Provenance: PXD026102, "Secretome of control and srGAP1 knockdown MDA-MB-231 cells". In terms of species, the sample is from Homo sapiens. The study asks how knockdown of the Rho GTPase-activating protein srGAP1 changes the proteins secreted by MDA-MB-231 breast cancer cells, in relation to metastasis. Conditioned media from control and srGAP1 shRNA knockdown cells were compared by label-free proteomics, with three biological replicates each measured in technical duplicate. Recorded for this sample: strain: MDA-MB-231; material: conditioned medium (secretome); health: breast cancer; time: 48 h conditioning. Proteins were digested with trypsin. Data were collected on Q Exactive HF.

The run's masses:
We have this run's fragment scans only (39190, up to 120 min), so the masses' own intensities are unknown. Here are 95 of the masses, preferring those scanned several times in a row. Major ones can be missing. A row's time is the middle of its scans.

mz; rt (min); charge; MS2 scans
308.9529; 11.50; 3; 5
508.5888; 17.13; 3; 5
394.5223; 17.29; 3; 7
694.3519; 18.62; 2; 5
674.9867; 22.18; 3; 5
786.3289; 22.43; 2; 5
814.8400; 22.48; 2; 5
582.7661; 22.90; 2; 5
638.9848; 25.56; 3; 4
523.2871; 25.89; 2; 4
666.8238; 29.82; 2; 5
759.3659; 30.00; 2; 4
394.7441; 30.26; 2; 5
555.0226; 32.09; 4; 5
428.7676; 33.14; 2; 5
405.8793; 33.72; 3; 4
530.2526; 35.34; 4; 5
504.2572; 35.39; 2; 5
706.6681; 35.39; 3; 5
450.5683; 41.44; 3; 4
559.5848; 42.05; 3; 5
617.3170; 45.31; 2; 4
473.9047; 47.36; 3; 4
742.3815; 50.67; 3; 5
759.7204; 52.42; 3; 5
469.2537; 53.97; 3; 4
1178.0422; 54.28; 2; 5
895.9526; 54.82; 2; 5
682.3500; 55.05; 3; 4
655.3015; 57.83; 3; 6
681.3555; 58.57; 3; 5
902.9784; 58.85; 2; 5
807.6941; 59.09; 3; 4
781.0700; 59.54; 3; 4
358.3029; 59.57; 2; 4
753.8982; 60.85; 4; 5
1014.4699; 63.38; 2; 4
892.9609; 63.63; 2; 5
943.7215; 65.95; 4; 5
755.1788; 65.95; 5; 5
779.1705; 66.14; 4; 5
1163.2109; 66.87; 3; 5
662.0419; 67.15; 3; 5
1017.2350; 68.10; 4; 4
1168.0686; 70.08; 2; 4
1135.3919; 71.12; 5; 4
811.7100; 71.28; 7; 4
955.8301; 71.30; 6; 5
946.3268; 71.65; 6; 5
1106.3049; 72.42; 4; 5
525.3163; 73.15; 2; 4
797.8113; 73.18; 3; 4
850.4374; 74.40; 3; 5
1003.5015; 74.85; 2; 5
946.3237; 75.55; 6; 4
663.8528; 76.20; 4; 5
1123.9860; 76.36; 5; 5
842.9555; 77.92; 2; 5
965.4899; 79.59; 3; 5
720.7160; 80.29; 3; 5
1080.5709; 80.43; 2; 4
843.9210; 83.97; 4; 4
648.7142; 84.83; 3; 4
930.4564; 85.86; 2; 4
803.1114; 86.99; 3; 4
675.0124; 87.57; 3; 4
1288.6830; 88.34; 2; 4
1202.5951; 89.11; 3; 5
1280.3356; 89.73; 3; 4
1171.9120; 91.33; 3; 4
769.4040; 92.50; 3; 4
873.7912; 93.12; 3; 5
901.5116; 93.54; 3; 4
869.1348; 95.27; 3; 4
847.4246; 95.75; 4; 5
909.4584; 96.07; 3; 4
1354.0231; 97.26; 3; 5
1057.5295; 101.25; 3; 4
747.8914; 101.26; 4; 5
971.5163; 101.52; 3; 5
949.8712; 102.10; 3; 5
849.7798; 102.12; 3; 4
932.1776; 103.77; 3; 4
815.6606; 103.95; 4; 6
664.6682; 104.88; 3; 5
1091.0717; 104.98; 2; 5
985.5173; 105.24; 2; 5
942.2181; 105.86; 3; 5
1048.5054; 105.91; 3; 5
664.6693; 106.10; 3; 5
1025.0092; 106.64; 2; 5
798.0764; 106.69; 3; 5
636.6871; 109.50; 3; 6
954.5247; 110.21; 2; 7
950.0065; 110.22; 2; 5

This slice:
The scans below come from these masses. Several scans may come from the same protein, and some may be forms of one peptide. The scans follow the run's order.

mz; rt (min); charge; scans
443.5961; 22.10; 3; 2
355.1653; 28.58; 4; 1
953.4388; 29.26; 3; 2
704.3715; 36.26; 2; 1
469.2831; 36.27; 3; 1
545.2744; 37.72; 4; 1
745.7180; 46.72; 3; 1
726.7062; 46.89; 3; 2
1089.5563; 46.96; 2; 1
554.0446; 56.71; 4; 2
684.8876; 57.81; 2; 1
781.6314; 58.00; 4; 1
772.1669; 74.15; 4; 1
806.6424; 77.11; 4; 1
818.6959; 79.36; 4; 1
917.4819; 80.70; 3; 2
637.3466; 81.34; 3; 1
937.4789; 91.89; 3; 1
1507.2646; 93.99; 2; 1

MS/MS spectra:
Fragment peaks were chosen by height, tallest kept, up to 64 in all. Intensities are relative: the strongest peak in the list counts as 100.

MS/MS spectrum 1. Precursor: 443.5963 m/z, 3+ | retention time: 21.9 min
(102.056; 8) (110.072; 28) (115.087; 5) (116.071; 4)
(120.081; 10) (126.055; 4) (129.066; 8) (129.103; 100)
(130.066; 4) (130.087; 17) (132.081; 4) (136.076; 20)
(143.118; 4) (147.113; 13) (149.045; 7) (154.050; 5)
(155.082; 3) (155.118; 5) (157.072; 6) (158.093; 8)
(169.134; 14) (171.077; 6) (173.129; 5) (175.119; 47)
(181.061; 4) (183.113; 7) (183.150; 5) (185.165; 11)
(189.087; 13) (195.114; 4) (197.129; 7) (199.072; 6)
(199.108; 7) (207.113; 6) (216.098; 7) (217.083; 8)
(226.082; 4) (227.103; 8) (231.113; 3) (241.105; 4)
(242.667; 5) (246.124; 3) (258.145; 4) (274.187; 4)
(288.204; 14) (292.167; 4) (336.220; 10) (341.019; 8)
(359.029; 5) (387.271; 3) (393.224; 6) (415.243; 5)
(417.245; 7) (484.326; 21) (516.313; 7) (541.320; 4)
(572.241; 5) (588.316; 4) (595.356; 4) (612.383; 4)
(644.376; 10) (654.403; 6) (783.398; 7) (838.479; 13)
Assignments:
immonium E 102.056
immonium Y 136.076
y1-NH3+ 158.093
y1+ 175.119
b2-NH3+ 183.113
y4++ 242.667
y2+ 274.187
y3+ 387.271
y4+ 484.326
y5-NH3+ 595.356
y5+ 612.383
y7+ 838.479
First choice: KAYKPEQPLVR [99%]

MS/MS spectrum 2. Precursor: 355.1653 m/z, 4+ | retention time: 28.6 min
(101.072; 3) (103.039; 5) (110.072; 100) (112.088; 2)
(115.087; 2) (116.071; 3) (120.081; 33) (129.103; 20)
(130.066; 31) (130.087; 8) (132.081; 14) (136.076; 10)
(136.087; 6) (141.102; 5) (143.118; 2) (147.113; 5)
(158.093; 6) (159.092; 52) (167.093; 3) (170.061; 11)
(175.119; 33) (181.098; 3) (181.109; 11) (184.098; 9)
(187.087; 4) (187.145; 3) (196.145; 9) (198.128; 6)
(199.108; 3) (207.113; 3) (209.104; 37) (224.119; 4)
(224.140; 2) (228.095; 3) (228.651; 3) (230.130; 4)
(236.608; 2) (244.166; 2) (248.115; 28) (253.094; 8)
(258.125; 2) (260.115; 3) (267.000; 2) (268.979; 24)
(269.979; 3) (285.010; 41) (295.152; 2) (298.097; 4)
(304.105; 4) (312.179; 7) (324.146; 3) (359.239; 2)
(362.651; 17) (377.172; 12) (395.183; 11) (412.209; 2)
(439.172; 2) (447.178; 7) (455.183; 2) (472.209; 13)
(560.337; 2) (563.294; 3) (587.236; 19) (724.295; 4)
Assignments:
immonium H 110.072
immonium R-NH3 112.088
y1-NH3+ 158.093
immonium W 159.092
y1+ 175.119
a2+ 181.109
b2+ 209.104
y3-NH3++ 228.095
AW-CO internal 230.130
y3++ 236.608
HD internal 253.094
AW internal 258.125
y2-NH3+ 295.152
C(cam)H internal 298.097
y2+ 312.179
WH internal 324.146
y5++ 362.651
b3-H2O+ 377.172
b3+ 395.183
WHD internal 439.172
y6-NH3++ 447.178
y3-NH3+ 455.183
y3+ 472.209
y4+ 587.236
y5+ 724.295
First choice: HAWIWHDC(cam)HR [99%]

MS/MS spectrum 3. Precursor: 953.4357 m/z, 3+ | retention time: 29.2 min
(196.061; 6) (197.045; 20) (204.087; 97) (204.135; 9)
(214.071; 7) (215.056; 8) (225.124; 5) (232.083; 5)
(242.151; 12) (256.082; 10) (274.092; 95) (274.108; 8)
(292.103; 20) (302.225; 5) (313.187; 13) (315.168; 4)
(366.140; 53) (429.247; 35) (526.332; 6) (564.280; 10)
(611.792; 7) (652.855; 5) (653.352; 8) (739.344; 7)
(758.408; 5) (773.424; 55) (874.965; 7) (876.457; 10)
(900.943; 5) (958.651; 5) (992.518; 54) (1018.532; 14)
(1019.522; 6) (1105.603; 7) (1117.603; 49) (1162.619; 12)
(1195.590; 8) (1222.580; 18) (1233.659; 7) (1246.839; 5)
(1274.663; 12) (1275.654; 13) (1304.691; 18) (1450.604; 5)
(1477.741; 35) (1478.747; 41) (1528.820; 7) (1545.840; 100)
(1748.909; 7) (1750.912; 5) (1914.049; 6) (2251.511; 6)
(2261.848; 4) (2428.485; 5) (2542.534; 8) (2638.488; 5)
Assignments:
oxonium HexNAc 204.087
y2+ 204.135
b2-NH3+ 225.124
b2+ 242.151
oxonium NeuAc-H2O 274.092
oxonium NeuAc 292.103
b3+ 313.187
y3-NH3+ 315.168
oxonium HexHexNAc 366.140
y4+ 429.247
PHTEV internal 564.280
y13++ 652.855
y13++ 13C 653.352
y7+ 758.408
Y0++ 773.424
Y1++ 874.965
y9+ 992.518
b10+ 1018.532
y10+ 1105.603
b11+ 1117.603
y11+ 1162.619
y12+ 1233.659
y13+ 1304.691
Y0+ 1545.840
Y1+ 1748.909
First choice: LQAAGLPHT(O-HexNAc2Hex2NeuAc2)EVPQGK [90%]

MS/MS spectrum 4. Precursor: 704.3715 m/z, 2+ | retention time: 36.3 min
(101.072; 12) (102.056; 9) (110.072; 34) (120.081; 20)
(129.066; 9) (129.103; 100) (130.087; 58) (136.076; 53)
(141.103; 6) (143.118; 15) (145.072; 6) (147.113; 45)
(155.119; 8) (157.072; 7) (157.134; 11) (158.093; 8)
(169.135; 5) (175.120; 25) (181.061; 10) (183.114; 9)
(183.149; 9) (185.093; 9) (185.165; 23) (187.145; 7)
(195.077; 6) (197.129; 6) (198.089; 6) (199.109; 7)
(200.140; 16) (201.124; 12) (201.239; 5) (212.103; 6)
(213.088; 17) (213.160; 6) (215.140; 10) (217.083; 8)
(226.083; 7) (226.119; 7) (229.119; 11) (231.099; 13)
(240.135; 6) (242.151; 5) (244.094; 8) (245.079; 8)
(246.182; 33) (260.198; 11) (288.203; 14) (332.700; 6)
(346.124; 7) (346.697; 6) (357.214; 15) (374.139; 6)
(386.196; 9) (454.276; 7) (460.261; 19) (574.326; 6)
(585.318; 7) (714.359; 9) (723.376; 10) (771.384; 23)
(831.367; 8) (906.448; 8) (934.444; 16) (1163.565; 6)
Assignments:
immonium E 102.056
y1-H2O+ 129.103
y1-NH3+ 130.087
immonium Y 136.076
y1+ 147.113
y2+ 246.182
y3-H2O+ 357.214
b7++ 386.196
b4+ 454.276
b5+ 585.318
b6+ 714.359
b7+ 771.384
a8+ 906.448
b8+ 934.444
First choice: RTPVMEGYVEVK [99%]

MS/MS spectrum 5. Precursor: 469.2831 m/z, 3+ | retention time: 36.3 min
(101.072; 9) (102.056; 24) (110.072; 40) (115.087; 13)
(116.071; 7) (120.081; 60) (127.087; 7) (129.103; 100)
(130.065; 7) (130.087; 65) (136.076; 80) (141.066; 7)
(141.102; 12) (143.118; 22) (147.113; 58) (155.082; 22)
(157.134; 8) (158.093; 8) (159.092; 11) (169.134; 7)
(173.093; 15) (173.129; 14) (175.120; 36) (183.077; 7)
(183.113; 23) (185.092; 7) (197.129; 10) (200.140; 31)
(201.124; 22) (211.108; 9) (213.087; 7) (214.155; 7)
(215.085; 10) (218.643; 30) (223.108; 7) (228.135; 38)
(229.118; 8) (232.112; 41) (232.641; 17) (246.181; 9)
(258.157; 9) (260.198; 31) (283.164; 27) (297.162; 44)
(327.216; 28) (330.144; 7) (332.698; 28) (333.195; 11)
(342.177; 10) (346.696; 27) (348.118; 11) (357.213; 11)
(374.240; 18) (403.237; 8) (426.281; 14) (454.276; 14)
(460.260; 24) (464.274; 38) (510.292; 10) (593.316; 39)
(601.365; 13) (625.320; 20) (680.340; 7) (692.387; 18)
Assignments:
immonium E 102.056
immonium H 110.072
y1-H2O+ 129.103
y1-NH3+ 130.087
a2+ 143.118
y1+ 147.113
b4++ 232.641
y2+ 260.198
b5++ 297.162
b3+ 327.216
NIN internal 342.177
b6++ 346.696
y3-NH3+ 357.213
y3+ 374.240
b7++ 403.237
b8++ 460.260
b4+ 464.274
b5+ 593.316
y5+ 601.365
b6+ 692.387
First choice: GIRHEVININLK [99%]

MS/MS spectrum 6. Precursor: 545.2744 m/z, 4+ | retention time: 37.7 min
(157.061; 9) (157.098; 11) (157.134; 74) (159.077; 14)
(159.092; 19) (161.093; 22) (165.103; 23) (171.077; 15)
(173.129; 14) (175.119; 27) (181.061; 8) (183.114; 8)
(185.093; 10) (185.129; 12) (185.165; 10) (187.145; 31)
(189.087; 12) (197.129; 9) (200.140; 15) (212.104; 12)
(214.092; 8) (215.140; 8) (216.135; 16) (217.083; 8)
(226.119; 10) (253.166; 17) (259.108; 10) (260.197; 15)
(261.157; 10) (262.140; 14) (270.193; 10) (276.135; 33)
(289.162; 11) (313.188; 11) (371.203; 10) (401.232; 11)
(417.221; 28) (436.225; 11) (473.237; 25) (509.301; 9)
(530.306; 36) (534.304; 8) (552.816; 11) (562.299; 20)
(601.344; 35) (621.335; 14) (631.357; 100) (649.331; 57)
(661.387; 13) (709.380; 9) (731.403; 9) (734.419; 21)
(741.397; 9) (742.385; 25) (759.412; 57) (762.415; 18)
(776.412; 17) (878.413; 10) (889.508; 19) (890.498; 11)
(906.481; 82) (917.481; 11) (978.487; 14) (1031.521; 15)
Assignments: no ion series assigned
First choice: none found

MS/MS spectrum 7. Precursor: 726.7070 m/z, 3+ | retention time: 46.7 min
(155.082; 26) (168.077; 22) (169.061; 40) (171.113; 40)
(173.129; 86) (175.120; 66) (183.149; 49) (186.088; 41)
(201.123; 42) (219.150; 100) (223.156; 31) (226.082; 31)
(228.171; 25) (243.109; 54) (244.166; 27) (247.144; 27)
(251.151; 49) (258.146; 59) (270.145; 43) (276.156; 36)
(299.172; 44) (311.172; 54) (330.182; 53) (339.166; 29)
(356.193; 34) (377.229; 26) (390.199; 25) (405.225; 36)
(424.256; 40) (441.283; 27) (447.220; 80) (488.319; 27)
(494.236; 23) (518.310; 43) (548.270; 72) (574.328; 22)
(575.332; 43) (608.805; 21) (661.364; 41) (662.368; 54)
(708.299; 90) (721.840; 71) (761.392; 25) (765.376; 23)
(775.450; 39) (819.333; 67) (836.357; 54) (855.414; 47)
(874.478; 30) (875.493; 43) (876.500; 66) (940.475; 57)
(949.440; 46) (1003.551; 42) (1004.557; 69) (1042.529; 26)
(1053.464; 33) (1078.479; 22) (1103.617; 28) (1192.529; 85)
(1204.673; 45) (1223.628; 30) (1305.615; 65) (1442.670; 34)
Assignments:
b2+ 171.113
GQG internal 243.109
y2-H2O+ 258.146
y2+ 276.156
b3+ 299.172
b4-NH3+ 339.166
b4+ 356.193
y3+ 390.199
GPIH internal 405.225
y4+ 447.220
HLNE internal 494.236
y5+ 548.270
PIHLN internal 575.332
y6+ 708.299
y12++ 721.840
y7-NH3+ 819.333
y7+ 836.357
y15++ 855.414
y17++ 940.475
y8+ 949.440
y9+ 1078.479
y10+ 1192.529
y11+ 1305.615
y12+ 1442.670
First choice: LGQGIGPIHLNEIQC(cam)TGNEK [99%]
Probable co-eluting peptide: FVTVQTISGTGALR, charge 2, m/z 725.41; its peaks: y1+ 175.120, b2+ 247.144, y6+ 574.328, y7+ 661.364, y9+ 875.493, y10+ 1003.551

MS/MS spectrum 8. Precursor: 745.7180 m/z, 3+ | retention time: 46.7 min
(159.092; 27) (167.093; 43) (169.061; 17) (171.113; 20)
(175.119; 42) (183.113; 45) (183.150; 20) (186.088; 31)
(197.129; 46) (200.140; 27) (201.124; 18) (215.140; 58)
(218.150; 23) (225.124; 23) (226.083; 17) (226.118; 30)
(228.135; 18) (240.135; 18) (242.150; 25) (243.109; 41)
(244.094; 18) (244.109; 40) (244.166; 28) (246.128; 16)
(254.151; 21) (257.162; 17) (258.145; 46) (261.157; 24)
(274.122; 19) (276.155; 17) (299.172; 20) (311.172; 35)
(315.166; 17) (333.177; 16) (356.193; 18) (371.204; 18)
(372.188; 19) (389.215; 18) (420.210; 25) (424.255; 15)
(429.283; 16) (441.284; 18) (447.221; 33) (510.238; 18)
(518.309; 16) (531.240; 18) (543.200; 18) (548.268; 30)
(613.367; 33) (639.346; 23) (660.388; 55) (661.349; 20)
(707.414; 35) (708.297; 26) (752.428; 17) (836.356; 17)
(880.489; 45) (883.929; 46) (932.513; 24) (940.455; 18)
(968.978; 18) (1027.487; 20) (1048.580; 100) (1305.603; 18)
Assignments: no ion series assigned
First choice: not identified

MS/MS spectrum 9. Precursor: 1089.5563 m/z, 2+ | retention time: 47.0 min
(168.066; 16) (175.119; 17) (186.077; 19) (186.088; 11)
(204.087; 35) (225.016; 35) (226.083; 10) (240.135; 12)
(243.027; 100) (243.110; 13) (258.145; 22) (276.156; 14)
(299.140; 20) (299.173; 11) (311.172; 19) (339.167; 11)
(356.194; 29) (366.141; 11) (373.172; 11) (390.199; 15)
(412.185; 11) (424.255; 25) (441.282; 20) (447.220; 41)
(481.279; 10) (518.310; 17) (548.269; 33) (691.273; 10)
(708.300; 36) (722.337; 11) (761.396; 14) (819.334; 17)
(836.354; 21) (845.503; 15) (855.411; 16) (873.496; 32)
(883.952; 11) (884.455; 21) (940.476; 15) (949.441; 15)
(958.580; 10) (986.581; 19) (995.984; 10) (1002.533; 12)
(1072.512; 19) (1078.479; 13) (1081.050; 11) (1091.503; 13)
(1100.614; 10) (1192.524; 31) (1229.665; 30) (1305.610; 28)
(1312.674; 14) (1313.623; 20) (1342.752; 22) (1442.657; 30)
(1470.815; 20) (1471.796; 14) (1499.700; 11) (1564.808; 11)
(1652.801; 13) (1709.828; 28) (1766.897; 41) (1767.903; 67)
The same neutral mass as scan 7, in a different charge state and at about the same time. Recurring here: that scan's y7+, y8+, y9+, y10+, y11+, y12+, y15++ and y17++.
Assignments:
GQ internal 186.088
GQG internal 243.110
y2-H2O+ 258.145
y2+ 276.156
b3+ 299.173
b4-NH3+ 339.167
b4+ 356.194
y3-NH3+ 373.172
y3+ 390.199
y4+ 447.220
y5+ 548.269
y6-NH3+ 691.273
y6+ 708.300
y7-NH3+ 819.334
y7+ 836.354
a9+ 845.503
y15++ 855.411
b9+ 873.496
y17++ 940.476
y8+ 949.441
a10+ 958.580
b10+ 986.581
y18-NH3++ 995.984
y9+ 1078.479
prec-NH3++ 1081.050
b11+ 1100.614
y10+ 1192.524
b12+ 1229.665
y11+ 1305.610
b13+ 1342.752
y12+ 1442.657
b14+ 1470.815
y14+ 1652.801
y15+ 1709.828
First choice: LGQGIGPIHLNEIQC(cam)TGNEK [99%]

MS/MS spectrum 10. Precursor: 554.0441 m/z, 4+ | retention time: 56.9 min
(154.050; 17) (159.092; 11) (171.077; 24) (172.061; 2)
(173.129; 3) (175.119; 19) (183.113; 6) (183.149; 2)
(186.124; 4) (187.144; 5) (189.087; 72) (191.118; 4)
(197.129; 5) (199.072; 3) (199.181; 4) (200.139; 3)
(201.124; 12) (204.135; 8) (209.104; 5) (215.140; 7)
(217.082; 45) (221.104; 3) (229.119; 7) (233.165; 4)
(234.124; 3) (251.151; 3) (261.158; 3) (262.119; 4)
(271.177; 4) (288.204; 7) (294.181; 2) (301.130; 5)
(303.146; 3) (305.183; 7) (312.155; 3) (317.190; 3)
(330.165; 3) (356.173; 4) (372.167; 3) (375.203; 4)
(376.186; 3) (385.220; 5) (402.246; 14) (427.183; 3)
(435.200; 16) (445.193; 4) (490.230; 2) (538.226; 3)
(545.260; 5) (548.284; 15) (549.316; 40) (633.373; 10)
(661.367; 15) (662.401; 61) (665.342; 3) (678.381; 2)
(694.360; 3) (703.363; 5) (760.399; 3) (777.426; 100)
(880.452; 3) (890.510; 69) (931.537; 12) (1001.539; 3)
Assignments:
immonium W 159.092
y2-H2O+ 186.124
y4-NH3++ 201.124
y2+ 204.135
b2-NH3+ 303.146
y3+ 305.183
b3+ 435.200
b4+ 548.284
a5+ 633.373
b5+ 661.367
y6+ 678.381
y13-H2O++ 694.360
y13++ 703.363
y8+ 931.537
First choice: YRDLLFGSGSWPRPYLTGK [90%]

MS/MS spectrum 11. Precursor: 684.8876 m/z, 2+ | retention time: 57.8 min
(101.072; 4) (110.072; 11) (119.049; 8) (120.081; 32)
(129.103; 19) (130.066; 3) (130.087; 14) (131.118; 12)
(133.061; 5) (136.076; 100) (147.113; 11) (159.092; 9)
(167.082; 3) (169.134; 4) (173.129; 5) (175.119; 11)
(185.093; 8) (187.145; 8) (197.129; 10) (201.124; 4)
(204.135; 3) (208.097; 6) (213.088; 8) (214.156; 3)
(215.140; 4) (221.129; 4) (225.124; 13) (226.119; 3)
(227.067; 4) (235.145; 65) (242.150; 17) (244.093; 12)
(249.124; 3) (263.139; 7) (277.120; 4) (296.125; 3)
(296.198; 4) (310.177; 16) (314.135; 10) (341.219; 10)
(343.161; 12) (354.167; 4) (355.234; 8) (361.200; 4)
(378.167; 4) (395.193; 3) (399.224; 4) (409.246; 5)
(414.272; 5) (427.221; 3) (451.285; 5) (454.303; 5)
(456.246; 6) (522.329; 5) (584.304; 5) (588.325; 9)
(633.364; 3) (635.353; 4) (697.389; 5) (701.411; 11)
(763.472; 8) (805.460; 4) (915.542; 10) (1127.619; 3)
Assignments:
immonium Q 101.072
immonium W 159.092
y1+ 175.119
a2+ 214.156
b2-NH3+ 225.124
b2+ 242.150
y2+ 361.200
y4+ 588.325
y5+ 701.411
y7+ 915.542
y9+ 1127.619
First choice: IQPDTIIQVWR [90%]
Probable co-eluting peptide: YVDQVLQLVYK, charge 2, m/z 684.38; its peaks: y1+ 147.113, b2+ 263.139, y2+ 310.177, b3+ 378.167, y3+ 409.246, y4+ 522.329, y6+ 763.472

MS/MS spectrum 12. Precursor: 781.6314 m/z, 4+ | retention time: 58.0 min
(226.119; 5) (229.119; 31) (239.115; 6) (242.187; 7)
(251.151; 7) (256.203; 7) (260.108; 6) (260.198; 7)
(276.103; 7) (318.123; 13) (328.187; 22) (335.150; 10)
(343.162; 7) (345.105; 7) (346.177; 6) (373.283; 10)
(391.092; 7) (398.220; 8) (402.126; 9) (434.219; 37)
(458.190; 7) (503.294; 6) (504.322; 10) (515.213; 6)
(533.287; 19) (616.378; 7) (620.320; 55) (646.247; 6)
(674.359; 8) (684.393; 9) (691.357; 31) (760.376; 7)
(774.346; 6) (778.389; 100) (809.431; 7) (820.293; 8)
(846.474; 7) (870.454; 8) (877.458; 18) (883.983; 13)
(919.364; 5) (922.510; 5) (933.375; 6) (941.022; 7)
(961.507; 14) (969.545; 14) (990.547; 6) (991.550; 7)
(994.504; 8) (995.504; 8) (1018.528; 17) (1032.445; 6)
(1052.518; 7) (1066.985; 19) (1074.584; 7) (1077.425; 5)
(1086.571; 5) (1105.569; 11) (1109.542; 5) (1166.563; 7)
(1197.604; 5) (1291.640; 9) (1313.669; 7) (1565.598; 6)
Assignments:
b2+ 229.119
LK internal 242.187
VC(cam) internal 260.108
y2-NH3+ 318.123
b3+ 328.187
y2+ 335.150
C(cam)DD internal 391.092
y3+ 434.219
y4+ 533.287
y5+ 620.320
b6+ 684.393
y6+ 691.357
y7-H2O+ 760.376
y7+ 778.389
b8+ 870.454
y8+ 877.458
y9+ 990.547
y9+ 13C 991.550
b18++ 1066.985
y10+ 1105.569
y11+ 1291.640
b12+ 1313.669
First choice: VEVLKN(deam)GEWGTVC(cam)DDKWDLVSASVVC(cam)R picked at isotope +1 [90%]

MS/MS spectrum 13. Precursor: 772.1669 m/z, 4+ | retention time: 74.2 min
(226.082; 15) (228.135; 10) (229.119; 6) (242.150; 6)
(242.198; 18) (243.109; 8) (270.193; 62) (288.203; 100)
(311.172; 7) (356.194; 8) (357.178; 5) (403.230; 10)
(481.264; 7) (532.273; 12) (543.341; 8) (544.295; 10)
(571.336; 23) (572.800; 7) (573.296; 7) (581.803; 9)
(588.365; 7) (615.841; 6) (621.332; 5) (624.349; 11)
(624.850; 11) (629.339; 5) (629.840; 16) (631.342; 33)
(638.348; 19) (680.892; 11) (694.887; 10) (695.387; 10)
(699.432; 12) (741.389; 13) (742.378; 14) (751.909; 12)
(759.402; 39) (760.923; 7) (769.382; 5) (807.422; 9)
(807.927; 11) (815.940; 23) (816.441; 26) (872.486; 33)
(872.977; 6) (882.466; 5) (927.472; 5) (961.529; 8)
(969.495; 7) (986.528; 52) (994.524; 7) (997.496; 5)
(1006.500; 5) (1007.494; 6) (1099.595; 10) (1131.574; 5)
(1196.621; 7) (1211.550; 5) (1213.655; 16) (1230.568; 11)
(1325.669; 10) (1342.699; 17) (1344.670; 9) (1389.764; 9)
Assignments:
IN internal 228.135
VE internal 229.119
QI internal 242.150
a2+ 242.198
NQ internal 243.109
b2+ 270.193
y2+ 288.203
INQ internal 356.194
IEN internal 357.178
y3+ 403.230
b8++ 481.264
y4+ 532.273
a5+ 543.341
b14+++ 544.295
b5+ 571.336
b10-H2O++ 572.800
b10-NH3++ 573.296
b10++ 581.803
b11-H2O++ 629.339
b11-NH3++ 629.840
y5+ 631.342
b11++ 638.348
b12++ 694.887
b12++ 13C 695.387
b6+ 699.432
y6-H2O+ 741.389
y6-NH3+ 742.378
b13++ 751.909
y6+ 759.402
b14-NH3++ 807.422
b14-NH3++ 13C 807.927
b14++ 815.940
b14++ 13C 816.441
y7+ 872.486
b8+ 961.529
y8-NH3+ 969.495
y8+ 986.528
y10-NH3+ 1196.621
y10+ 1213.655
y11-NH3+ 1325.669
y11+ 1342.699
First choice: RIPGFKFDNSLINQIENLNIQVEDIR [99%]

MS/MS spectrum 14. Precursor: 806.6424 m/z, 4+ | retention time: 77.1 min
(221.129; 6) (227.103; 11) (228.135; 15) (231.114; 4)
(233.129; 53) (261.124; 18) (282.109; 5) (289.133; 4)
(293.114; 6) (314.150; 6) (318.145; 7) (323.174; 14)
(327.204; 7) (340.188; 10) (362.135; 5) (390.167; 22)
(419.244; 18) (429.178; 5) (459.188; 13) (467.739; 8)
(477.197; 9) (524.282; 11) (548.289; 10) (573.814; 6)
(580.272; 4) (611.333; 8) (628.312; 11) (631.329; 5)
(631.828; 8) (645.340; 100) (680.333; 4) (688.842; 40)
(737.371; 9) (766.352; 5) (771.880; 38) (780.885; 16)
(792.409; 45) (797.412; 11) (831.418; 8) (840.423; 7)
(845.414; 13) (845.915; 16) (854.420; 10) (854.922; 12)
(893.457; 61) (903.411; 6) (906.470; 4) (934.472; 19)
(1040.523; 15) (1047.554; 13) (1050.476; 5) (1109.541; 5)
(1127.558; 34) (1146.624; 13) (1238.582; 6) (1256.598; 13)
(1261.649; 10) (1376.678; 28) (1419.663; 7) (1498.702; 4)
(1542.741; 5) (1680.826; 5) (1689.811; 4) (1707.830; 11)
Assignments:
PE internal 227.103
b2+ 228.135
PY-CO internal 233.129
PY internal 261.124
y2-NH3+ 289.133
YE internal 293.114
y5++ 323.174
b3+ 327.204
PEL internal 340.188
PYE internal 390.167
y3+ 419.244
b7++ 467.739
PYES internal 477.197
b8++ 524.282
y4+ 548.289
b9++ 573.814
b5+ 611.333
y5-NH3+ 628.312
b10++ 631.329
y5+ 645.340
b11-NH3++ 680.333
b11++ 688.842
b12++ 737.371
b13-H2O++ 771.880
b13++ 780.885
y6+ 792.409
b6+ 797.412
b14-H2O++ 845.414
b14-H2O++ 13C 845.915
b14++ 854.420
b14++ 13C 854.922
y7+ 893.457
a7+ 906.470
b7+ 934.472
y8+ 1040.523
b8+ 1047.554
y9-H2O+ 1109.541
y9+ 1127.558
b9+ 1146.624
y10-H2O+ 1238.582
y10+ 1256.598
b10+ 1261.649
b11+ 1376.678
y11+ 1419.663
y24++ 1498.702
b13-H2O+ 1542.741
b14-H2O+ 1689.811
b14+ 1707.830
First choice: LNVFHWHLVDDPSFPYESFTFPELMR [99%]

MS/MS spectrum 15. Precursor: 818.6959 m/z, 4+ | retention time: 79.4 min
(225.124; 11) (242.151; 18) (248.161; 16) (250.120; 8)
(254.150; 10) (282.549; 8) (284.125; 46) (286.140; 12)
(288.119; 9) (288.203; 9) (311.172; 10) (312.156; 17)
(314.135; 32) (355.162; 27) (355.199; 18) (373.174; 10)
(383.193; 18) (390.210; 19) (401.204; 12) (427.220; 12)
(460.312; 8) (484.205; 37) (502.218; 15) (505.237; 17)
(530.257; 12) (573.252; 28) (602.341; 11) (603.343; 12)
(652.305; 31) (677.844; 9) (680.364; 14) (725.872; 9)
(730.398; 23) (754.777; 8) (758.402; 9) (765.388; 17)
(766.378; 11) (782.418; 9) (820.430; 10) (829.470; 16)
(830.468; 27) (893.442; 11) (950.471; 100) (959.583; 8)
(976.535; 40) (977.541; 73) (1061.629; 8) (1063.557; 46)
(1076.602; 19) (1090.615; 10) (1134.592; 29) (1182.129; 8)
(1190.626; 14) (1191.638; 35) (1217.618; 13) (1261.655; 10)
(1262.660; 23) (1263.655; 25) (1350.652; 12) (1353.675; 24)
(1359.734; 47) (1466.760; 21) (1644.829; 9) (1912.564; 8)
Assignments:
b2-NH3+ 225.124
b2+ 242.151
y2+ 248.161
y4+ 460.312
y13++ 782.418
y14-NH3++ 830.468
y8+ 959.583
y9+ 1090.615
y24++ 1466.760
First choice: IQPDTIIQVWREDIPVNYMKELELVTK picked at isotope +1 [85%]

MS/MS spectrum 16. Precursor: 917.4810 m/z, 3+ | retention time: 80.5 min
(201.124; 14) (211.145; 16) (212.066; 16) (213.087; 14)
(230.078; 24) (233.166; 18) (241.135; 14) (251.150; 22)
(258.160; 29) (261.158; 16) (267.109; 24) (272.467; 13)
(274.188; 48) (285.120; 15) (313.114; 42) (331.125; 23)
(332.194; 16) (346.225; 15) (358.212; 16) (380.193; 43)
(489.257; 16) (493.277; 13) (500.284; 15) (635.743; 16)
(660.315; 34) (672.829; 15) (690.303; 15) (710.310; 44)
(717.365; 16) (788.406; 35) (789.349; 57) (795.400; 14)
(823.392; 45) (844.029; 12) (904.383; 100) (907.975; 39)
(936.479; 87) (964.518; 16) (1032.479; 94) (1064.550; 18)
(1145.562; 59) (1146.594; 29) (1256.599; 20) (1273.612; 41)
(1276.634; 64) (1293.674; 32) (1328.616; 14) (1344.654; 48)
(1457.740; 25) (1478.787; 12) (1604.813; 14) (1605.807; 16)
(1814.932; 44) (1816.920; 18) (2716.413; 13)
Assignments:
LP internal 211.145
b2-H2O+ 212.066
b2+ 230.078
LF-CO internal 233.166
HL internal 251.150
LF internal 261.158
EH internal 267.109
y2+ 274.188
b3-H2O+ 313.114
b3+ 331.125
PLF internal 358.212
IEH internal 380.193
IEHL internal 493.277
y4+ 500.284
y5+ 660.315
y11++ 672.829
b6+ 710.310
y6+ 789.349
a7+ 795.400
b7+ 823.392
y7+ 904.383
y15++ 907.975
b8+ 936.479
y16++ 964.518
y8+ 1032.479
y9+ 1145.562
y10-NH3+ 1256.599
y10+ 1273.612
b11+ 1293.674
y11+ 1344.654
y12+ 1457.740
y13+ 1604.813
y13+ 13C 1605.807
y15+ 1814.932
First choice: DNTIEHLLPLFLAQLKDEC(cam)PEVR [99%]

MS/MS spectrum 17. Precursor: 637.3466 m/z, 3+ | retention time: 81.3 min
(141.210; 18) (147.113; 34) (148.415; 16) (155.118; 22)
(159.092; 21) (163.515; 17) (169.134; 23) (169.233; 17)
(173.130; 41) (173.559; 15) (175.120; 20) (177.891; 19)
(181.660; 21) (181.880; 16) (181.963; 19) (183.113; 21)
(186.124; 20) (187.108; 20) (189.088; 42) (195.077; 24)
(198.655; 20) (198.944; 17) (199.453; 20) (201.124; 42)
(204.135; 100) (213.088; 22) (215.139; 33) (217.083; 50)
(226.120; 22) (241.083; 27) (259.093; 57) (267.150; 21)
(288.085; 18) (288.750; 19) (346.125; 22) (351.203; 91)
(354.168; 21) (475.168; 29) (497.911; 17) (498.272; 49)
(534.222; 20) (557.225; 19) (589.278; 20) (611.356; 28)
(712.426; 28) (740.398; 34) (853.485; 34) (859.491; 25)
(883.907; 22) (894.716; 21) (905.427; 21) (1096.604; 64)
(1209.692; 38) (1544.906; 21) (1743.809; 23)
Assignments:
y1+ 147.113
a2+ 173.130
b2-H2O+ 183.113
y2-H2O+ 186.124
y2-NH3+ 187.108
b2+ 201.124
y2+ 204.135
SEE internal 346.125
y3+ 351.203
SEEE internal 475.168
y4+ 498.272
y5+ 611.356
y6+ 740.398
y7+ 853.485
y9+ 1096.604
y10+ 1209.692
First choice: LSEEELLDKLEIFFGK [99%]

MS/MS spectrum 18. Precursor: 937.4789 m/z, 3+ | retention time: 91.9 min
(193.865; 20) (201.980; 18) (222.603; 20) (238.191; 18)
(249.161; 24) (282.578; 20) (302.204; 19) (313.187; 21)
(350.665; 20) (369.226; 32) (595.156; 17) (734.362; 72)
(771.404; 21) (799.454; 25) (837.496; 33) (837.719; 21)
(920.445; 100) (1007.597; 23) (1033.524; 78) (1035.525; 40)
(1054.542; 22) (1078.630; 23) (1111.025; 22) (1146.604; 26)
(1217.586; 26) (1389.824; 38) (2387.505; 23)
Assignments:
b3-H2O+ 313.187
y5+ 734.362
y6+ 920.445
y7+ 1033.524
y16++ 1035.525
y8+ 1146.604
First choice: KTTFFGGNSISMIDYLIWPWFER picked at isotope +2 [55%]

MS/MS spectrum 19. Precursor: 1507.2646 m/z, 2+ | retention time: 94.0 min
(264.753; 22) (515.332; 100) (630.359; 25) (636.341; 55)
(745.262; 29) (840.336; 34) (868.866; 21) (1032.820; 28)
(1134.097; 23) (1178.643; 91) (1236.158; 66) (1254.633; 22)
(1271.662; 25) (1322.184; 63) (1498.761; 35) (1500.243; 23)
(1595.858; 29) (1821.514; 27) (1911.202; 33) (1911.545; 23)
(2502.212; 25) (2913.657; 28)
Assignments:
y4+ 515.332
y5+ 630.359
b8+ 745.262
b9-H2O+ 840.336
y20++ 1178.643
y21++ 1236.158
y10-NH3+ 1254.633
y10+ 1271.662
y23++ 1322.184
prec-NH3++ 1498.761
First choice: (ac)-AAADGDDSLYPIAVLIDELRNEDVQLR [90%]

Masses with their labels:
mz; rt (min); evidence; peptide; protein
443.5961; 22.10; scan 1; KAYKPEQPLVR; LOXL2
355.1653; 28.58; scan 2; HAWIWHDC(cam)HR; LOXL2
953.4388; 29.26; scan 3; LQAAGLPHT(O-HexNAc2Hex2NeuAc2)EVPQGK; GOLM1
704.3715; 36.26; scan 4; RTPVMEGYVEVK; LOXL2
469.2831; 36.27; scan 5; GIRHEVININLK; GSTO1
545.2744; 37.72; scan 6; no label; -
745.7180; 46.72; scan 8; no label; -
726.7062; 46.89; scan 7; LGQGIGPIHLNEIQC(cam)TGNEK; LOXL2
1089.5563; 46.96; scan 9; LGQGIGPIHLNEIQC(cam)TGNEK; LOXL2
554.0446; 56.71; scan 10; YRDLLFGSGSWPRPYLTGK; HEXA
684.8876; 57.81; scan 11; IQPDTIIQVWR; HEXA
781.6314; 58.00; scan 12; VEVLKN(deam)GEWGTVC(cam)DDKWDLVSASVVC(cam)R picked at isotope +1; LOXL2
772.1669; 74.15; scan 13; RIPGFKFDNSLINQIENLNIQVEDIR; LOXL2
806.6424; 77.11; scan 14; LNVFHWHLVDDPSFPYESFTFPELMR; HEXA
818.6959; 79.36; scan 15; IQPDTIIQVWREDIPVNYMKELELVTK picked at isotope +1; HEXA
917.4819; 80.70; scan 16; DNTIEHLLPLFLAQLKDEC(cam)PEVR; PPP2R1A
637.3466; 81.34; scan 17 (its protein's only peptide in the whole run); LSEEELLDKLEIFFGK; IFI35 (rests on one peptide)
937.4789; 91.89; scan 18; KTTFFGGNSISMIDYLIWPWFER picked at isotope +2 (uncertain); GSTO1, if the peptide is right
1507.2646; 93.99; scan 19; (ac)-AAADGDDSLYPIAVLIDELRNEDVQLR; PPP2R1A

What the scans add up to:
- Scans 1, 2, 4, 7, 9, 12 and 13: 6 peptides of Lysyl oxidase homolog 2 (LOXL2, Q9Y4K0). These scans cover residues 162-187, 198-209, 317-327, 339-365, 381-400 and 618-627 of its 774 residues.
- Scans 10, 11, 14 and 15: 4 peptides of Beta-hexosaminidase subunit alpha (HEXA, P06865). These scans cover residues 68-86, 198-223 and 383-409 of its 529 residues.
- Scans 16 and 19: 2 peptides of Serine/threonine-protein phosphatase 2A 65 kDa regulatory subunit A alpha isoform (PPP2R1A, P30153). These scans cover residues 2-28 and 359-381 of its 589 residues.